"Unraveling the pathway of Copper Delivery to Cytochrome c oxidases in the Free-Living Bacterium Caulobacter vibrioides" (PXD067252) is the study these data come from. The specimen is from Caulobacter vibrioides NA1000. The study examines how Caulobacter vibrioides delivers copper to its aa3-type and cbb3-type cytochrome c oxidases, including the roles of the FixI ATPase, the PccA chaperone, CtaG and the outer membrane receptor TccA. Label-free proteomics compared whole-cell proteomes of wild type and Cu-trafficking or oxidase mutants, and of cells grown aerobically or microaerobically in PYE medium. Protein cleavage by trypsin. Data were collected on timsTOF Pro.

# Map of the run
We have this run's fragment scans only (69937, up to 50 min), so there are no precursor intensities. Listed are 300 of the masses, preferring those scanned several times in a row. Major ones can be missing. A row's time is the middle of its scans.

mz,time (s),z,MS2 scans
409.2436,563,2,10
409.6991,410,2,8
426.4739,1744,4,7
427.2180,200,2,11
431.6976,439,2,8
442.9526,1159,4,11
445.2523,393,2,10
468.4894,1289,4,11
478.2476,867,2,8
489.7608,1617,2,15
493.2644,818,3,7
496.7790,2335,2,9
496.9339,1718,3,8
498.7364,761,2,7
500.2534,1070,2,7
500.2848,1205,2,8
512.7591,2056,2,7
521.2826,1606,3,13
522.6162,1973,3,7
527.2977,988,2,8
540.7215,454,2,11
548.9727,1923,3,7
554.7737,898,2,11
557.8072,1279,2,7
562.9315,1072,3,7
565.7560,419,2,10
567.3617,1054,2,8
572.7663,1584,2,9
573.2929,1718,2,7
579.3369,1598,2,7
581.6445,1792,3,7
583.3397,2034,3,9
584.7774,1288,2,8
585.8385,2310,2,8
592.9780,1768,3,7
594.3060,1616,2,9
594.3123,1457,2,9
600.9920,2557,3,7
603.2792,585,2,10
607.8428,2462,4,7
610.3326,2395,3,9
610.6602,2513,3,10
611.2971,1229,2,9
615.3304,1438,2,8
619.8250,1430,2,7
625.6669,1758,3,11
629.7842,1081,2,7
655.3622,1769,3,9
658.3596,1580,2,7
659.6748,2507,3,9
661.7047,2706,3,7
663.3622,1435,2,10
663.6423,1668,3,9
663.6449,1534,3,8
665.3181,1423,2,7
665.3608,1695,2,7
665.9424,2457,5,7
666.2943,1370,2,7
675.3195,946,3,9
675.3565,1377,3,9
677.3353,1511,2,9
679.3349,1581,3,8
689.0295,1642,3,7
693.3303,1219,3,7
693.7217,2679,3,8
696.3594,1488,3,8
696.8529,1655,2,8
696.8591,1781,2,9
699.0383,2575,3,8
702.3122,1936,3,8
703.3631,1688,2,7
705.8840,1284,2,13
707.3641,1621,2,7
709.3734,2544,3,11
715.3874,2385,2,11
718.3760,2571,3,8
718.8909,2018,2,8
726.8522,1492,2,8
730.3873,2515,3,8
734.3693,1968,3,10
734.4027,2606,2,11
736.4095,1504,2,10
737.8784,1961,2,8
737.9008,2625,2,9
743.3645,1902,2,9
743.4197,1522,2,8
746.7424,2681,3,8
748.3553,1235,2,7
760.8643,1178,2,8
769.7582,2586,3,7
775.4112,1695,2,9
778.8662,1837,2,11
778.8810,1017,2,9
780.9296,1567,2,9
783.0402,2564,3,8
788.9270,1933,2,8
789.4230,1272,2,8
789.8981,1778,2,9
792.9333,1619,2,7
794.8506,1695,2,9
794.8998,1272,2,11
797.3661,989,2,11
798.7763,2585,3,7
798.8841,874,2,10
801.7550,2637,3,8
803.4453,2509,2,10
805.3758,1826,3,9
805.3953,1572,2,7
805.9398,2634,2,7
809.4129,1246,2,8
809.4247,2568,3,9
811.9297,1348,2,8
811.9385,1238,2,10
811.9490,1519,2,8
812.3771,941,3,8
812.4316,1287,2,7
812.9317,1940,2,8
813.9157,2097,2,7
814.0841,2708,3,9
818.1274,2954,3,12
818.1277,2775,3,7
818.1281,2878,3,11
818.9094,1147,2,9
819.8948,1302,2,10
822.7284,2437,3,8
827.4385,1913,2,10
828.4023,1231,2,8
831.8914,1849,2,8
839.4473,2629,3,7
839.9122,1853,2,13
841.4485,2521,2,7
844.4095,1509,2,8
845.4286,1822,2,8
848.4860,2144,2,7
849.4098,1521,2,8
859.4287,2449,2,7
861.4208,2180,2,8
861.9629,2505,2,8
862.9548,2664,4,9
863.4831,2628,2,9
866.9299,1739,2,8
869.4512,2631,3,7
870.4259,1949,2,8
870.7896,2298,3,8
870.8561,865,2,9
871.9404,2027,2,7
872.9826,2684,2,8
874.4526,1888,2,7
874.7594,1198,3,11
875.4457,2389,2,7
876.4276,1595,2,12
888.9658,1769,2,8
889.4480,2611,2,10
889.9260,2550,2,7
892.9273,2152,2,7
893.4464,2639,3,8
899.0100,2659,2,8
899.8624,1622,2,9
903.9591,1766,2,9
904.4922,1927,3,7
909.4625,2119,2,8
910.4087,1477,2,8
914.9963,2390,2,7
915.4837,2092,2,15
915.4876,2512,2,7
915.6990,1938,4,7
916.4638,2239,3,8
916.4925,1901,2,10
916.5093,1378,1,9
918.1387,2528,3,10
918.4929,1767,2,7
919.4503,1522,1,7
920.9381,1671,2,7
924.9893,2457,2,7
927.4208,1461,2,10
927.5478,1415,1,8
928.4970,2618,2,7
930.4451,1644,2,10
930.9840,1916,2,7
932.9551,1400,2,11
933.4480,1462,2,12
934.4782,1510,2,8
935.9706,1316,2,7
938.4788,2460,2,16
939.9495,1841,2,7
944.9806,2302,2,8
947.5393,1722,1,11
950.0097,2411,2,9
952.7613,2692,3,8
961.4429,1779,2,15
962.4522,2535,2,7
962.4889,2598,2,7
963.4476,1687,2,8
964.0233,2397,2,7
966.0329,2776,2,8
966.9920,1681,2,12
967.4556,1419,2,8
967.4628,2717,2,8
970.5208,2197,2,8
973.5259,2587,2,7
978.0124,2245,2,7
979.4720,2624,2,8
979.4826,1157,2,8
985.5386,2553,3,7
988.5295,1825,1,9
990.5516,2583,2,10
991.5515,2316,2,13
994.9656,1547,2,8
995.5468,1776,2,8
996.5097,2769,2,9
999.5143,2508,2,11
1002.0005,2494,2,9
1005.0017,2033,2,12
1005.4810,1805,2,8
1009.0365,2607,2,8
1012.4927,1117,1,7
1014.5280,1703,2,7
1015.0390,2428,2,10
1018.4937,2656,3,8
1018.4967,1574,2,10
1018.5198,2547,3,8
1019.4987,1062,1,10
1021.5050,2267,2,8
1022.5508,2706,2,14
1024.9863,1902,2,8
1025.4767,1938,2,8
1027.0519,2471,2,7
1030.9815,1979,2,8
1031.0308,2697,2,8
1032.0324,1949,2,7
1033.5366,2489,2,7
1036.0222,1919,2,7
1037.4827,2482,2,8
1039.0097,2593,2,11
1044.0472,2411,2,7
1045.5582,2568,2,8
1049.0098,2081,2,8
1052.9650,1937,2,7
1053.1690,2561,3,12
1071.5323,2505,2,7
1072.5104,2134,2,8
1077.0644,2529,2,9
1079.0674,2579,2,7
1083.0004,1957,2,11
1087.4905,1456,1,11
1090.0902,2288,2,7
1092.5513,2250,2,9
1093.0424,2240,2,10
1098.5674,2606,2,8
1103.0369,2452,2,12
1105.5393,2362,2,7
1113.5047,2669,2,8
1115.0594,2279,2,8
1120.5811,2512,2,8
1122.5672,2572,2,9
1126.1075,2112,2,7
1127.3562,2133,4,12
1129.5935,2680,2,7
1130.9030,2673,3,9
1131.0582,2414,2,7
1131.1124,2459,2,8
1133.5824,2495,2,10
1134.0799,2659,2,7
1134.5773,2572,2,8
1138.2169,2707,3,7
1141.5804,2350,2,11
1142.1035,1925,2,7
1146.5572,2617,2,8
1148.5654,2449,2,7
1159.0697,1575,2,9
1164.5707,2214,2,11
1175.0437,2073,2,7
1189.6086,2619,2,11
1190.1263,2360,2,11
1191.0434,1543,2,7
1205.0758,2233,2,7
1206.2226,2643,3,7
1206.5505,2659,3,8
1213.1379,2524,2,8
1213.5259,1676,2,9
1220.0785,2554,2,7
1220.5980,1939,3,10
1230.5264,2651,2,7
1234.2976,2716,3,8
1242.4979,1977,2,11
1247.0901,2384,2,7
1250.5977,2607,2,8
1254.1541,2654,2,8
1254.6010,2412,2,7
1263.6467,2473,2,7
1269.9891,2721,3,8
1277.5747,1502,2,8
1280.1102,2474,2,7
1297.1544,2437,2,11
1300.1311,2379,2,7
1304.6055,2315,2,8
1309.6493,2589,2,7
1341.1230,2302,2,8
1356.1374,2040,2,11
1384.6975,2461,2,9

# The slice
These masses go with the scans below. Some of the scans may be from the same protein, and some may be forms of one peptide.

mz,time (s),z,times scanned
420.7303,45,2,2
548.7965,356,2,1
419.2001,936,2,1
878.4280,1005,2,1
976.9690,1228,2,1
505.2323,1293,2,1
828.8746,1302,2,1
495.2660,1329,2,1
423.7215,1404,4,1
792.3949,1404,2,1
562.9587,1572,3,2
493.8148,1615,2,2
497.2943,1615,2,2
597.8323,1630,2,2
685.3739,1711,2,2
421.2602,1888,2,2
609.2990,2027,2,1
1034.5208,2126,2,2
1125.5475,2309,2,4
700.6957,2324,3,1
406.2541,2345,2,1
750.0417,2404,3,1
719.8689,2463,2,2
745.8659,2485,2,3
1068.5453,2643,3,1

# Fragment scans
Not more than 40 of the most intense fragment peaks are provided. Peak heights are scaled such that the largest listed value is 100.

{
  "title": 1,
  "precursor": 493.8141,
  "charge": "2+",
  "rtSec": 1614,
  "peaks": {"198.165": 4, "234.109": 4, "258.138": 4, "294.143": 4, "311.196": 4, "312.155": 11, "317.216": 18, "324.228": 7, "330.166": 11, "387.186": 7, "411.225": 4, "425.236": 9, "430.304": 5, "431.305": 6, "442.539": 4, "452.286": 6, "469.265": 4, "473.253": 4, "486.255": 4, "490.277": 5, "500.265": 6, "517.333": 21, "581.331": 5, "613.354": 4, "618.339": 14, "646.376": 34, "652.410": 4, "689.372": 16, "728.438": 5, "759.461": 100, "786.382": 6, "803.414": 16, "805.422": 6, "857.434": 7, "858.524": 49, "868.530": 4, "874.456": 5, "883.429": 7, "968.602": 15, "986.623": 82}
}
Proposed sequence: KVLESIGLK
Confidence in the match: 99%
Protein: Pseudouridine synthase (CCNA_00230, A0A0H3C6A3)
Marked peaks:
- internal-LES-H2O, 312.155
- y3, 317.216
- b3-NH3, 324.228
- internal-LES, 330.166
- internal-ESIG, 387.186
- y4, 430.304
- b4-H2O, 452.286
- y5, 517.333
- y6, 646.376
- b6-H2O, 652.410
- y7, 759.461
- y8, 858.524
- parent, 986.623
Further peaks fit a co-eluting peptide: LANAGAMLAR (2+, m/z 494.27): y4 490.277, y6 618.339, y7 689.372, y8 803.414, y9 874.456

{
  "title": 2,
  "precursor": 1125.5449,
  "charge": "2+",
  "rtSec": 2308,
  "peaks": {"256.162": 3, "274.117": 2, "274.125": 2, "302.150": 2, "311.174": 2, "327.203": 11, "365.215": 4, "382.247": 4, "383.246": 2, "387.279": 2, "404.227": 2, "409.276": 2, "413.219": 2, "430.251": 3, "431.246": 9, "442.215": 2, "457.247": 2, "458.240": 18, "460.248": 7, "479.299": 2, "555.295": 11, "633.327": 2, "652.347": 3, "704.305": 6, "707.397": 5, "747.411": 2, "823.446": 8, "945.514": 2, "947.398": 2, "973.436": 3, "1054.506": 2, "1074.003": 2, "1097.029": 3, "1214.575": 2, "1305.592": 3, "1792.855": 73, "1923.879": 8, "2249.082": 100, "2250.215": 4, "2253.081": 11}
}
Proposed sequence: AALAMPPPAGLTGEGAYYDAASR
Confidence in the match: 90%
Protein: Cyclase homology domain protein (CCNA_01481, A0A0H3C870)
Marked peaks:
- b3, 256.162
- b4, 327.203
- y4, 404.227
- internal-LAMP, 413.219
- a5, 430.251
- b5, 458.240
- b6, 555.295
- b7, 652.347
- y9, 973.436
- y21++, 1054.506
- y18, 1792.855
- y19, 1923.879

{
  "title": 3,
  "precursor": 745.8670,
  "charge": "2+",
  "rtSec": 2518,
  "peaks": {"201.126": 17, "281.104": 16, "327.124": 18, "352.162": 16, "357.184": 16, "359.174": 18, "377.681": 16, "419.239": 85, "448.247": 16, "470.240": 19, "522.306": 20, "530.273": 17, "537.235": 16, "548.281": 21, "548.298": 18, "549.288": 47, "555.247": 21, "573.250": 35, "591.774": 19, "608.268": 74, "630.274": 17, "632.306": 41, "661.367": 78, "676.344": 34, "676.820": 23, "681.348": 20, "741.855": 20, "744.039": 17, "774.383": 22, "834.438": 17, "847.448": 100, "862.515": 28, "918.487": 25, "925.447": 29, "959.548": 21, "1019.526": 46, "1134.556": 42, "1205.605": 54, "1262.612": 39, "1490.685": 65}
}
Proposed sequence: EVGADTAWLEPFR
Confidence in the match: 99%
Protein: Cyclase homology domain protein (CCNA_01481, A0A0H3C870)
Marked peaks:
- a2, 201.126
- y3, 419.239
- y4-H2O, 530.273
- y4, 548.281
- b6-H2O, 555.247
- b6, 573.250
- y5, 661.367
- y12++, 681.348
- y6, 847.448
- y7, 918.487
- b9-H2O, 925.447
- y8, 1019.526
- y9, 1134.556
- y10, 1205.605
- y11, 1262.612

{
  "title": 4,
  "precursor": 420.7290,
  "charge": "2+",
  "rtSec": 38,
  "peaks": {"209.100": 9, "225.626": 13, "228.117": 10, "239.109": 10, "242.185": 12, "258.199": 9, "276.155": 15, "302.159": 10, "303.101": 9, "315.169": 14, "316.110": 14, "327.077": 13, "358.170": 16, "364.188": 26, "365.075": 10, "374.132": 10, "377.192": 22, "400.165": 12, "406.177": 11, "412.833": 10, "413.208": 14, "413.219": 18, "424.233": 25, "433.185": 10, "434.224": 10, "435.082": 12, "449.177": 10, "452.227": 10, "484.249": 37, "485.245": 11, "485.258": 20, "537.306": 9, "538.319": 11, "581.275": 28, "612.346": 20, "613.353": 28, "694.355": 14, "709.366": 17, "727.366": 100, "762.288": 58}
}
Proposed sequence: LDKAHEK
Confidence in the match: 45%
Competing matches: IDKAHEK, probability 45%
I/L variants: identical fragment masses.
Protein: Pseudouridine synthase (CCNA_00230, A0A0H3C6A3)
Marked peaks (first sequence):
- y2, 276.155
- y6++, 364.188
- y3, 413.219
- internal-DKAH, 452.227
- y4, 484.249
- y5, 612.346
- b6, 694.355
- y6-H2O, 709.366
- y6, 727.366

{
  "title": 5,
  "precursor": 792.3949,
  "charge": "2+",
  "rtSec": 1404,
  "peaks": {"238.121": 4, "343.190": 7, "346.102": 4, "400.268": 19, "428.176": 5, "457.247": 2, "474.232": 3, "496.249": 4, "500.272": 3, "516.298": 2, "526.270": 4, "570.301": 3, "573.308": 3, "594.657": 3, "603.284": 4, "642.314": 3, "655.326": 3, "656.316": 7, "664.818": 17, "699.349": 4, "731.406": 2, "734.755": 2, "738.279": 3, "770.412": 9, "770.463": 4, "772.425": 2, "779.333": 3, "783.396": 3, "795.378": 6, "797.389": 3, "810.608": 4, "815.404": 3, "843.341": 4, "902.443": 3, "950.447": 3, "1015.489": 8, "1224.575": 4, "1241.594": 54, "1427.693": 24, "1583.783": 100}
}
Proposed sequence: GVVSPENMPTGDRPK
Confidence in the match: 90%
Protein: Pseudouridine synthase (CCNA_00230, A0A0H3C6A3)
Marked peaks:
- y3, 400.268
- internal-SPEN, 428.176
- y12-NH3++, 656.316
- y12++, 664.818
- y7, 770.412
- parent-H2O++, 783.396
- y9, 1015.489
- y11-NH3, 1224.575
- y11, 1241.594
- y13, 1427.693
- parent, 1583.783

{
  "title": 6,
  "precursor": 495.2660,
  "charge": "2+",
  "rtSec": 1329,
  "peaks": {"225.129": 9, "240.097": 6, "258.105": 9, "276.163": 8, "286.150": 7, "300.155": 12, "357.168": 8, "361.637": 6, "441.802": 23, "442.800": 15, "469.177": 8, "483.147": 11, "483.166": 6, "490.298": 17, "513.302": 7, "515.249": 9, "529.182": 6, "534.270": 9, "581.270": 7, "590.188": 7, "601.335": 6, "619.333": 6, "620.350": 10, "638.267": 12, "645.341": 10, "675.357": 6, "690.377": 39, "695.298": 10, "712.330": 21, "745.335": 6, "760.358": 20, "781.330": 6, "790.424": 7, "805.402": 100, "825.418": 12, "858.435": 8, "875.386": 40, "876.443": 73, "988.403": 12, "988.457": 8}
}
Proposed sequence: IADAETLTR
Confidence in the match: 99%
Protein: N-formylglutamate deformylase (CCNA_00780, A0A0H3C4L3)
Marked peaks:
- y2, 276.163
- b3, 300.155
- y4, 490.298
- y5-H2O, 601.335
- y5, 619.333
- y6, 690.377
- y7, 805.402
- y8-H2O, 858.435
- y8, 876.443

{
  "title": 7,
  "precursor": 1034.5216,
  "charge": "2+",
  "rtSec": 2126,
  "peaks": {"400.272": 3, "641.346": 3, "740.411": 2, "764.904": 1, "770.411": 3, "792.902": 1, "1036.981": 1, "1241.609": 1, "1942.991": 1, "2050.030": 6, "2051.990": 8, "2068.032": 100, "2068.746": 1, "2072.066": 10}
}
Compared with scan 5, the neutral mass is about 484.25 Da heavier. The peaks in common include that scan's y3, y7 and y11.
Proposed sequence: ELLEGVVSPENMPTGDRPK
Confidence in the match: 90%
Protein: Pseudouridine synthase (CCNA_00230, A0A0H3C6A3)
Marked peaks:
- y3, 400.272
- b6, 641.346
- b7, 740.411
- y7, 770.411
- y11, 1241.609
- parent, 2068.032

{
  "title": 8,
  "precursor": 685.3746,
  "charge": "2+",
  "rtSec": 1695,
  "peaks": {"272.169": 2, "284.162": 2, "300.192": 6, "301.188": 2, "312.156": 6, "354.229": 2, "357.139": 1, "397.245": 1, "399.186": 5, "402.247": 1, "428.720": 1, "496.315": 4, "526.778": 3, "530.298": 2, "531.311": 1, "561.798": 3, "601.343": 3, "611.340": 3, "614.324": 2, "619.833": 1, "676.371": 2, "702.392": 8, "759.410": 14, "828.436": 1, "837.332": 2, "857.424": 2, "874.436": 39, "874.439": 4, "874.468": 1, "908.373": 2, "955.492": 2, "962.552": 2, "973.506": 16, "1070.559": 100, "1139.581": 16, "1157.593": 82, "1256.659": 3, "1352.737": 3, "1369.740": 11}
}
Proposed sequence: unassigned

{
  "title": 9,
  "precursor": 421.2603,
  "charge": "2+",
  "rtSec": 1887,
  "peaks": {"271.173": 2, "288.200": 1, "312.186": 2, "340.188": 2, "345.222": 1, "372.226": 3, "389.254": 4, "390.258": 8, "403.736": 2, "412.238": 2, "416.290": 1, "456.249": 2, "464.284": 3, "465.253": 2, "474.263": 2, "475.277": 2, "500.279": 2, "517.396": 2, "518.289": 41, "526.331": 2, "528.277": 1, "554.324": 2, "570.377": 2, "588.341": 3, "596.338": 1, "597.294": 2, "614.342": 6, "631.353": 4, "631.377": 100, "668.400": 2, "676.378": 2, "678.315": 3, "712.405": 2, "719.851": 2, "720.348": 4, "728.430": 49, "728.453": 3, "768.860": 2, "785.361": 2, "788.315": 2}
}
Proposed sequence: LPLETLR
Confidence in the match: 65%
Competing matches: LPIETLR, probability 30%
I/L variants: identical fragment masses.
Protein: N-formylglutamate deformylase (CCNA_00780, A0A0H3C4L3)
Marked peaks (first sequence):
- y2-NH3, 271.173
- y2, 288.200
- internal-PLE, 340.188
- y3-NH3, 372.226
- y3, 389.254
- y4-H2O, 500.279
- y4, 518.289
- b5, 554.324
- y5-NH3, 614.342
- y5, 631.377
- y6, 728.430

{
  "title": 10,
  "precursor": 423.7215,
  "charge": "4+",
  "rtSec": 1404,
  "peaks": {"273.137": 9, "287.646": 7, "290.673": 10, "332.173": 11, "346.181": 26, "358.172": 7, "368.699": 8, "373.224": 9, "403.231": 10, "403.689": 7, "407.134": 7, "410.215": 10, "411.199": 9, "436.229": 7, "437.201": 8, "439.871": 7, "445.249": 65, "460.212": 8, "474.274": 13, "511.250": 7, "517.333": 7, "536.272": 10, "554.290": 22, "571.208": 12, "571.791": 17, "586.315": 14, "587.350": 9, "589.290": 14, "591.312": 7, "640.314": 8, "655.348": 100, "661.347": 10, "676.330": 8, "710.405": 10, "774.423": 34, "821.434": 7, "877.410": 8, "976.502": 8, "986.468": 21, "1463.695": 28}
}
Proposed sequence: VELAHRPYHDALDR
Confidence in the match: 90%
Protein: N-formylglutamate deformylase (CCNA_00780, A0A0H3C4L3)
Marked peaks:
- y3, 403.231
- y4, 474.274
- y9++, 571.791
- y5, 589.290
- y10++, 640.314
- y8, 986.468

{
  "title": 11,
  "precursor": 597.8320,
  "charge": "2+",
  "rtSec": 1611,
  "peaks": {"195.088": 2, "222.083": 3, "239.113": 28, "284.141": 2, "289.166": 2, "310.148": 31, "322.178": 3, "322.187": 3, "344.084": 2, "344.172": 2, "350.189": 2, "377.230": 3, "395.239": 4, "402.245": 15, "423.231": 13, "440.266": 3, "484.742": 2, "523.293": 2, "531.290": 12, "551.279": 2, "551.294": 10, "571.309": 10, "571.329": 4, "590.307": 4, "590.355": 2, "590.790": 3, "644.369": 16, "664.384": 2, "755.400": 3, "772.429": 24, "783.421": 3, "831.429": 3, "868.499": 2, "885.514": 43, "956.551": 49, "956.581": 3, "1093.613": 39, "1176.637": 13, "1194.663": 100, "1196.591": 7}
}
Proposed sequence: THALQIEINR
Confidence in the match: 99%
Protein: N-formylglutamate deformylase (CCNA_00780, A0A0H3C4L3)
Marked peaks:
- b2, 239.113
- y2, 289.166
- b3, 310.148
- internal-HAL, 322.187
- a4, 395.239
- y3, 402.245
- b4, 423.231
- y4, 531.290
- b5, 551.294
- y5, 644.369
- b6, 664.384
- y6-NH3, 755.400
- y6, 772.429
- y7-NH3, 868.499
- y7, 885.514
- y8, 956.551
- y9, 1093.613
- parent, 1194.663

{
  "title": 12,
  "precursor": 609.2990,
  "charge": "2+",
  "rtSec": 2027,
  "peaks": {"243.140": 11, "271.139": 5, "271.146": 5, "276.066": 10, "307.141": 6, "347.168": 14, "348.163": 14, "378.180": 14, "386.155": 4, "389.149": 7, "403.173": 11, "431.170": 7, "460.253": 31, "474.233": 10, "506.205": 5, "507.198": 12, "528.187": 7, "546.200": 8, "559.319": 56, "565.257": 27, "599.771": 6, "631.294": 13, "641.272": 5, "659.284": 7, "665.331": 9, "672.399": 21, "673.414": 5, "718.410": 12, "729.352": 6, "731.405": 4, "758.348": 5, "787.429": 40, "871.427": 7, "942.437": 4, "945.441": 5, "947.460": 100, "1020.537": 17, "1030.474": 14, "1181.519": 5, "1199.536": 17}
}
Proposed sequence: GGGVC(+57.02)DIVLGDR
Confidence in the match: 99%
Protein: N-formylglutamate deformylase (CCNA_00780, A0A0H3C4L3)
Marked peaks:
- b4, 271.139
- internal-C(+57.02)D, 276.066
- y3, 347.168
- internal-C(+57.02)DI, 389.149
- a5, 403.173
- b5, 431.170
- y4, 460.253
- y8++, 474.233
- b6-H2O, 528.187
- b6, 546.200
- y5, 559.319
- b7-H2O, 641.272
- b7, 659.284
- y6, 672.399
- b8, 758.348
- y7, 787.429
- b9, 871.427
- y8, 947.460

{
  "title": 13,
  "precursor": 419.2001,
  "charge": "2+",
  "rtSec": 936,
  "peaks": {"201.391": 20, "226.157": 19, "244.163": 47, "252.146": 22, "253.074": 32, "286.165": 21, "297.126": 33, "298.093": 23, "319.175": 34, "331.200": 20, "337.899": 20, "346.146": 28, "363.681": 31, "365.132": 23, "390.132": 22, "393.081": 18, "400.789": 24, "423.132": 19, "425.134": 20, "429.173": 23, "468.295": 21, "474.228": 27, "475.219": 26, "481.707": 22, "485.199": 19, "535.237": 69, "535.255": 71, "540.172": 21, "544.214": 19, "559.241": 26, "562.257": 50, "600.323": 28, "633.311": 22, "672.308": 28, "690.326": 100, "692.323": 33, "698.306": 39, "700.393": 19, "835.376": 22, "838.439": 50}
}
Proposed sequence: FGAAC(+57.02)SPK
Confidence in the match: 99%
Protein: N-formylglutamate deformylase (CCNA_00780, A0A0H3C4L3)
Marked peaks:
- y2-H2O, 226.157
- y2, 244.163
- y3, 331.200
- y5, 562.257
- y6, 633.311
- y7-H2O, 672.308
- y7, 690.326

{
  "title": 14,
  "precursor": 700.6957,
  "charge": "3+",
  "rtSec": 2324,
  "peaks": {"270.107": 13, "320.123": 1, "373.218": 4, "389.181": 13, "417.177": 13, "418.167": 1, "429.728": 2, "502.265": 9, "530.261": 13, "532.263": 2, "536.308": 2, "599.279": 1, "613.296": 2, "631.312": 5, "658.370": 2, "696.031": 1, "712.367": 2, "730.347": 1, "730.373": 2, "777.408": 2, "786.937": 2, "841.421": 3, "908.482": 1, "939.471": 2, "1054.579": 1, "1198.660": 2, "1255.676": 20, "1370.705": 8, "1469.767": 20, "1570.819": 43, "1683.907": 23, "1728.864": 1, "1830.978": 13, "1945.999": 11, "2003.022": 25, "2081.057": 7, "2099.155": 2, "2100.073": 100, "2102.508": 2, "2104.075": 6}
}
Proposed sequence: PGDFLTVDGQLVAEREPTR
Confidence in the match: 99%
Protein: Pseudouridine synthase (CCNA_00230, A0A0H3C6A3)
Marked peaks:
- b3, 270.107
- internal-GDF, 320.123
- y3, 373.218
- a4, 389.181
- b4, 417.177
- y7++, 429.728
- y4, 502.265
- b5, 530.261
- b6-H2O, 613.296
- b6, 631.312
- y5, 658.370
- b7-H2O, 712.367
- b7, 730.373
- y14-NH3++, 777.408
- y7-NH3, 841.421
- y10, 1198.660
- y11, 1255.676
- y12, 1370.705
- y13, 1469.767
- y14, 1570.819
- y15, 1683.907
- y16, 1830.978
- y17, 1945.999
- y18, 2003.022
- parent, 2100.073

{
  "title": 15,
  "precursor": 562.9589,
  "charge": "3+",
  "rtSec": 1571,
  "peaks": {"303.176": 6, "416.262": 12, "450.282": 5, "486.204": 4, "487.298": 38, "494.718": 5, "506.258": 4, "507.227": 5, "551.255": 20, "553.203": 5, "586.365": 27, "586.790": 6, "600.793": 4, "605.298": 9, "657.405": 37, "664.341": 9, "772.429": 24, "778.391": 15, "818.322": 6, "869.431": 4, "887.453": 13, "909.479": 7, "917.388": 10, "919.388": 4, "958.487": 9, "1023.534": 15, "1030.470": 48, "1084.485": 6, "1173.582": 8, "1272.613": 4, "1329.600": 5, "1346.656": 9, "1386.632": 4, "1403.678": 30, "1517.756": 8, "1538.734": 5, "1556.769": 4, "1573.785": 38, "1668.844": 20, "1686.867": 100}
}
Proposed sequence: LGLGHADNHDAVALGAR
Confidence in the match: 99%
Protein: Cyclase homology domain protein (CCNA_01481, A0A0H3C870)
Marked peaks:
- y3, 303.176
- y4, 416.262
- y5, 487.298
- y15+++, 506.258
- b10-NH3++, 507.227
- b11++, 551.255
- y6, 586.365
- b12++, 600.793
- y12++, 605.298
- y7, 657.405
- b7, 664.341
- y8, 772.429
- b8, 778.391
- y10, 1023.534
- b10, 1030.470
- b11-NH3, 1084.485
- y13, 1346.656
- y14, 1403.678
- y16-NH3, 1556.769
- y16, 1573.785
- parent, 1686.867

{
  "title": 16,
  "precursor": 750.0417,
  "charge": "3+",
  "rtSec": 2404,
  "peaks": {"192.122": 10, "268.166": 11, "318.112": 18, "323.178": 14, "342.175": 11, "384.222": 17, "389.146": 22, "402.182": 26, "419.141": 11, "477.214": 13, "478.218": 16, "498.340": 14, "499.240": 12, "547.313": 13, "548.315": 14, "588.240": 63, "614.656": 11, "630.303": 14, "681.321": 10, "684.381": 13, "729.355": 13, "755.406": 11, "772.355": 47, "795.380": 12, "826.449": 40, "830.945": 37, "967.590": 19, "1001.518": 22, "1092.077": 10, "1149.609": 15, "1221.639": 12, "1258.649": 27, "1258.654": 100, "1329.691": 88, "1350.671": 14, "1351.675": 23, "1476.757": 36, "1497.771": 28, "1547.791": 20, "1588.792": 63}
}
Proposed sequence: DAMAQAIAFAPTAYAAHASTLR
Confidence in the match: 99%
Protein: Cyclase homology domain protein (CCNA_01481, A0A0H3C870)
Marked peaks:
- b3, 318.112
- internal-AQAI, 384.222
- b4, 389.146
- internal-AMAQ, 402.182
- y5, 547.313
- b6, 588.240
- y6, 684.381
- y7, 755.406
- b8, 772.355
- y8, 826.449
- y16++, 830.945
- y12, 1258.654
- y13, 1329.691
- y14, 1476.757
- y15, 1547.791

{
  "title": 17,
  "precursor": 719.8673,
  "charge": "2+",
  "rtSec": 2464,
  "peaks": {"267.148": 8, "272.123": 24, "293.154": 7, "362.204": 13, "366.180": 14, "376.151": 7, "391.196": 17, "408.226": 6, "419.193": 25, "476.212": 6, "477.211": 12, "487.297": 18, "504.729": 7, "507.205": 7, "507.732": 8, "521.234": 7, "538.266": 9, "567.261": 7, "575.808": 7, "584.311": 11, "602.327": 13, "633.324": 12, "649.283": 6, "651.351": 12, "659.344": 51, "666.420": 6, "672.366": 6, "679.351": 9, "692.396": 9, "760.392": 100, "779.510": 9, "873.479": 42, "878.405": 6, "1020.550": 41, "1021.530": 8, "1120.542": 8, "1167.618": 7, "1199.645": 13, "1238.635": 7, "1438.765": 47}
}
Proposed sequence: AEAFFLTGDLGAAR
Confidence in the match: 99%
Protein: Cyclase homology domain protein (CCNA_01481, A0A0H3C870)
Marked peaks:
- b3, 272.123
- internal-AFF, 366.180
- a4, 391.196
- internal-FFL, 408.226
- b4, 419.193
- y5, 487.297
- y11-NH3++, 575.808
- y11++, 584.311
- y6, 602.327
- a6, 651.351
- y7, 659.344
- b6, 679.351
- y8, 760.392
- y9, 873.479
- y10, 1020.550
- y11, 1167.618
- y12, 1238.635

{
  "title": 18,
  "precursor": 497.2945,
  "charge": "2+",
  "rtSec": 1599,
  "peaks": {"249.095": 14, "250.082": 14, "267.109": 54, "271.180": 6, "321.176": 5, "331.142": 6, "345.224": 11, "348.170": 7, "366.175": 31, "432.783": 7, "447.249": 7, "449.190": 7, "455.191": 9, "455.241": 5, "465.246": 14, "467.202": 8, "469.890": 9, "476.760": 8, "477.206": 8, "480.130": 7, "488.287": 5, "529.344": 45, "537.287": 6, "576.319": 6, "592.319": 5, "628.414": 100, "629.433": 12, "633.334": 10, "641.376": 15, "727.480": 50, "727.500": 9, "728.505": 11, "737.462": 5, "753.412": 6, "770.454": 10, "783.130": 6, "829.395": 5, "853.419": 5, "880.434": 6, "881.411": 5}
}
Proposed sequence: EHVVALIGR
Confidence in the match: 99%
Protein: Cyclase homology domain protein (CCNA_01481, A0A0H3C870)
Marked peaks:
- b2-H2O, 249.095
- b2, 267.109
- y3, 345.224
- b3-H2O, 348.170
- b3, 366.175
- b4, 465.246
- parent-H2O++, 488.287
- y5, 529.344
- y6, 628.414
- y7, 727.480

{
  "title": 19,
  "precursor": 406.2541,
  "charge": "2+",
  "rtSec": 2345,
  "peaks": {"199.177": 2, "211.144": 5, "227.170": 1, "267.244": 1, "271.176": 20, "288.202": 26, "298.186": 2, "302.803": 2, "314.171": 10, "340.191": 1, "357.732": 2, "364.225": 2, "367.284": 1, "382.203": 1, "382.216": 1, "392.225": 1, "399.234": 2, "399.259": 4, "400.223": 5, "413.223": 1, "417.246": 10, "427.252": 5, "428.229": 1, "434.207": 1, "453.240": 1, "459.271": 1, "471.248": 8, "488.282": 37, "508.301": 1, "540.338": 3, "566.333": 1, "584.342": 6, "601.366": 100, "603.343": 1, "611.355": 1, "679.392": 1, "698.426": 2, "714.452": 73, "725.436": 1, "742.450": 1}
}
Proposed sequence: PLIEALR
Confidence in the match: 60%
Marked peaks:
- b2, 211.144
- y2-NH3, 271.176
- y2, 288.202
- internal-IEA, 314.171
- y6++, 357.732
- internal-LIEA, 427.252
- y4, 488.282
- y5-NH3, 584.342
- y5, 601.366
- y6, 714.452

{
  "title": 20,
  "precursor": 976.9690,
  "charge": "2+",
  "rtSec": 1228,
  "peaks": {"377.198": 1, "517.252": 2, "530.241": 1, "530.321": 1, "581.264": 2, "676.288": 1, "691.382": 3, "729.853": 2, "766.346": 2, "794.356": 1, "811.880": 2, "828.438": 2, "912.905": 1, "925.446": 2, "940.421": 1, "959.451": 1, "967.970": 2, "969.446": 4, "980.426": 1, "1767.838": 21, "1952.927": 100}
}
Proposed sequence: NAPYAGGYTTEHYGRPAK
Confidence in the match: 60%
Protein: N-formylglutamate deformylase (CCNA_00780, A0A0H3C4L3), if the peptide is right
Marked peaks:
- y6, 691.382
- b8, 794.356
- y7, 828.438
- parent-H2O++, 967.970
- y16, 1767.838
- parent, 1952.927

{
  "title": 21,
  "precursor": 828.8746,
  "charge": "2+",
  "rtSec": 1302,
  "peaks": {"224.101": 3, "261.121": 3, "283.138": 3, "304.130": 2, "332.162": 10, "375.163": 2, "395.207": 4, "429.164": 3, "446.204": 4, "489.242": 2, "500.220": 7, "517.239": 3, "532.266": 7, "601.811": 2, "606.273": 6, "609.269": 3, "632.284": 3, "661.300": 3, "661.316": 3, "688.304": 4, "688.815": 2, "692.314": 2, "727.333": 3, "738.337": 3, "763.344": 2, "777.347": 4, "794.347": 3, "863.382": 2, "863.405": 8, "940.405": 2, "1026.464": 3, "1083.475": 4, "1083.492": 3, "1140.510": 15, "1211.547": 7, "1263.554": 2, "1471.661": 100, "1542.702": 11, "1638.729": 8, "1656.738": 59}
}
Proposed sequence: NAPYAGGYTTEHYGR
Confidence in the match: 99%
Protein: N-formylglutamate deformylase (CCNA_00780, A0A0H3C4L3)
Marked peaks:
- b3, 283.138
- internal-APY, 332.162
- y3, 395.207
- b4, 446.204
- b5-NH3, 500.220
- b5, 517.239
- y4, 532.266
- y11++, 606.273
- internal-PYAGGY, 609.269
- y5, 661.300
- y13-H2O++, 727.333
- y14-NH3++, 763.344
- b8, 794.347
- y7, 863.405
- y8, 1026.464
- y9, 1083.492
- y10, 1140.510
- y11, 1211.547
- y13, 1471.661
- y14, 1542.702
- parent, 1656.738

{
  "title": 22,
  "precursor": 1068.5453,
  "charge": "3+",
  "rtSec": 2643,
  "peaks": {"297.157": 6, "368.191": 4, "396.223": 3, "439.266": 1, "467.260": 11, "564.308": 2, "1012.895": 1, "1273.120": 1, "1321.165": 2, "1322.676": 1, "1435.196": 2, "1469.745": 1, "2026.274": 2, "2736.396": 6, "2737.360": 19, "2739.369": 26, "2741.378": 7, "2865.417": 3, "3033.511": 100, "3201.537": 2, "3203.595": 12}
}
Proposed sequence: AVPAGAPPPTALVFASPHSGDLYPEDMVAAVR
Confidence in the match: 60%
Protein: N-formylglutamate deformylase (CCNA_00780, A0A0H3C4L3), if the peptide is right
Marked peaks:
- internal-PAGA, 297.157
- b5, 396.223
- a6, 439.266
- b6, 467.260
- b7, 564.308
- y26, 2737.360
- y28, 2865.417
- y30, 3033.511
- parent, 3203.595

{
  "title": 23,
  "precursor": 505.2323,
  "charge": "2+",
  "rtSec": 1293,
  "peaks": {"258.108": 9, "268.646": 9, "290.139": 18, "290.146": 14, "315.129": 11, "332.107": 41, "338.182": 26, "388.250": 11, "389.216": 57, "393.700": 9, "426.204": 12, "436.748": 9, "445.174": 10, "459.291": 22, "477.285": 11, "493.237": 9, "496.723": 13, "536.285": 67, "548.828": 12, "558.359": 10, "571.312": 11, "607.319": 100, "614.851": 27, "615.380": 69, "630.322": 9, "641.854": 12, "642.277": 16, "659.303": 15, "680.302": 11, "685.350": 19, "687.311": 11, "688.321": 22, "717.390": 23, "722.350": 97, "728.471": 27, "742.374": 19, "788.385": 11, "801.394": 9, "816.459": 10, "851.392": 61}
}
Proposed sequence: ASEDAFVDR
Confidence in the match: 95%
Protein: N-formylglutamate deformylase (CCNA_00780, A0A0H3C4L3)
Marked peaks:
- y4++, 268.646
- y2, 290.146
- y3, 389.216
- y7++, 426.204
- parent-NH3++, 496.723
- y4, 536.285
- y5, 607.319
- y6, 722.350
- y7, 851.392
Further peaks fit a co-eluting peptide: SKADQEKLGVALQK (3+, m/z 505.62): y4 459.291, y5 558.359, b6 659.303, y7 728.471

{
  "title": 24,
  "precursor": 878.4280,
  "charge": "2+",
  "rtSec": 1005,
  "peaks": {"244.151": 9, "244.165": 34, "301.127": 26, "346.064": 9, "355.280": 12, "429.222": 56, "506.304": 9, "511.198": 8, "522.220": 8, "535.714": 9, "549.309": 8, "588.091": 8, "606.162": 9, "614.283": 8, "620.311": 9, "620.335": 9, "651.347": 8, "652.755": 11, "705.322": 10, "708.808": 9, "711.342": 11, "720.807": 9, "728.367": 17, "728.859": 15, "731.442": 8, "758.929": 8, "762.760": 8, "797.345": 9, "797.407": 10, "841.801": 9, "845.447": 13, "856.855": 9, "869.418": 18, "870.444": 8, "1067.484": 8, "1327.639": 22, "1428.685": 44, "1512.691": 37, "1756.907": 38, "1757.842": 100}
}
Proposed sequence: YHKPTGLM(+15.99)TTHNDPK
Confidence in the match: 90%
Protein: Pseudouridine synthase (CCNA_00230, A0A0H3C6A3)
Marked peaks:
- y2, 244.165
- b2, 301.127
- b3, 429.222
- y6, 711.342
- y13++, 728.367
- parent-H2O++, 869.418
- y12, 1327.639
- b13, 1512.691

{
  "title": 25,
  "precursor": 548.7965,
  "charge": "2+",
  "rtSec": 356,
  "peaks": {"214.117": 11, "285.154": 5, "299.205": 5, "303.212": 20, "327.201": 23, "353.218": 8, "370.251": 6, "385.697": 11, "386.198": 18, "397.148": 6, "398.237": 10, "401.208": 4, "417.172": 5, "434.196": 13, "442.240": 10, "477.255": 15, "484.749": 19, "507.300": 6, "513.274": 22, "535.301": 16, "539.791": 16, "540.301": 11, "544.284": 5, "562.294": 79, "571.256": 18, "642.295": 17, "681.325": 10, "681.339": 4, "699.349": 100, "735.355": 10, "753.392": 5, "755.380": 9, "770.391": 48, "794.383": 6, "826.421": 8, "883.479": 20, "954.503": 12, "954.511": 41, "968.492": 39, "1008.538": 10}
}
Proposed sequence: AAALAHGSDRK
Confidence in the match: 99%
Protein: Fructokinase (CCNA_03849, A0A0H3CE85)
Marked peaks:
- b3, 214.117
- a4, 299.205
- y2, 303.212
- b4, 327.201
- y7++, 385.697
- internal-HGSD, 397.148
- b5, 398.237
- y3-NH3, 401.208
- y8++, 442.240
- a6, 507.300
- y10++, 513.274
- b6, 535.301
- parent-H2O++, 539.791
- y5-H2O, 544.284
- y5, 562.294
- y6-H2O, 681.339
- y6, 699.349
- y7, 770.391
- b9, 794.383
- y8, 883.479
- y9, 954.511
- y10-NH3, 1008.538

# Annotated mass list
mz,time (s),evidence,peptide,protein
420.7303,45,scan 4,LDKAHEK (I or L uncertain),Pseudouridine synthase (A0A0H3C6A3)
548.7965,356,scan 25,AAALAHGSDRK,Fructokinase (A0A0H3CE85)
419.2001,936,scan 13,FGAAC(+57.02)SPK,N-formylglutamate deformylase (A0A0H3C4L3)
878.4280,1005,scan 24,YHKPTGLM(+15.99)TTHNDPK,Pseudouridine synthase (A0A0H3C6A3)
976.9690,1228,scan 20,NAPYAGGYTTEHYGRPAK (uncertain),"N-formylglutamate deformylase (A0A0H3C4L3), if the peptide is right"
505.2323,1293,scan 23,ASEDAFVDR,N-formylglutamate deformylase (A0A0H3C4L3)
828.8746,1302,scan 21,NAPYAGGYTTEHYGR,N-formylglutamate deformylase (A0A0H3C4L3)
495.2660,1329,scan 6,IADAETLTR,N-formylglutamate deformylase (A0A0H3C4L3)
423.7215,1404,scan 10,VELAHRPYHDALDR,N-formylglutamate deformylase (A0A0H3C4L3)
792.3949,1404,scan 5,GVVSPENMPTGDRPK,Pseudouridine synthase (A0A0H3C6A3)
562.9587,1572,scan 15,LGLGHADNHDAVALGAR,Cyclase homology domain protein (A0A0H3C870)
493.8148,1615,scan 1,KVLESIGLK,Pseudouridine synthase (A0A0H3C6A3)
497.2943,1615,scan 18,EHVVALIGR,Cyclase homology domain protein (A0A0H3C870)
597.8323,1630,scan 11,THALQIEINR,N-formylglutamate deformylase (A0A0H3C4L3)
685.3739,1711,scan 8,no label,-
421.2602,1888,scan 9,LPLETLR (I or L uncertain),N-formylglutamate deformylase (A0A0H3C4L3)
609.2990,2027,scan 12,GGGVC(+57.02)DIVLGDR,N-formylglutamate deformylase (A0A0H3C4L3)
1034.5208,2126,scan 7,ELLEGVVSPENMPTGDRPK,Pseudouridine synthase (A0A0H3C6A3)
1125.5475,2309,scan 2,AALAMPPPAGLTGEGAYYDAASR,Cyclase homology domain protein (A0A0H3C870)
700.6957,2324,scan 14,PGDFLTVDGQLVAEREPTR,Pseudouridine synthase (A0A0H3C6A3)
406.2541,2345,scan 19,PLIEALR (uncertain),-
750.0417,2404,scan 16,DAMAQAIAFAPTAYAAHASTLR,Cyclase homology domain protein (A0A0H3C870)
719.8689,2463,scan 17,AEAFFLTGDLGAAR,Cyclase homology domain protein (A0A0H3C870)
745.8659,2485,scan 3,EVGADTAWLEPFR,Cyclase homology domain protein (A0A0H3C870)
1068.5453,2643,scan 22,AVPAGAPPPTALVFASPHSGDLYPEDMVAAVR (uncertain),"N-formylglutamate deformylase (A0A0H3C4L3), if the peptide is right"

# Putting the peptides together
- Scans 1, 4, 5, 7, 14 and 24: 6 peptides of Pseudouridine synthase (CCNA_00230, A0A0H3C6A3). These scans cover residues 68-86, 90-104, 191-197, 220-228 and 260-278 of its 412 residues.
- Scans 2, 3, 15, 16, 17 and 18: 6 peptides of Cyclase homology domain protein (CCNA_01481, A0A0H3C870). These scans cover residues 5-13, 60-76, 136-194 and 202-214 of its 581 residues.
- Scans 6, 9, 10, 11, 12, 13, 21 and 23: 8 peptides of N-formylglutamate deformylase (CCNA_00780, A0A0H3C4L3). These scans cover residues 62-77, 159-172, 204-223, 242-256, 261-270 and 289-297 of its 308 residues. Scans 20 and 22 may belong here too.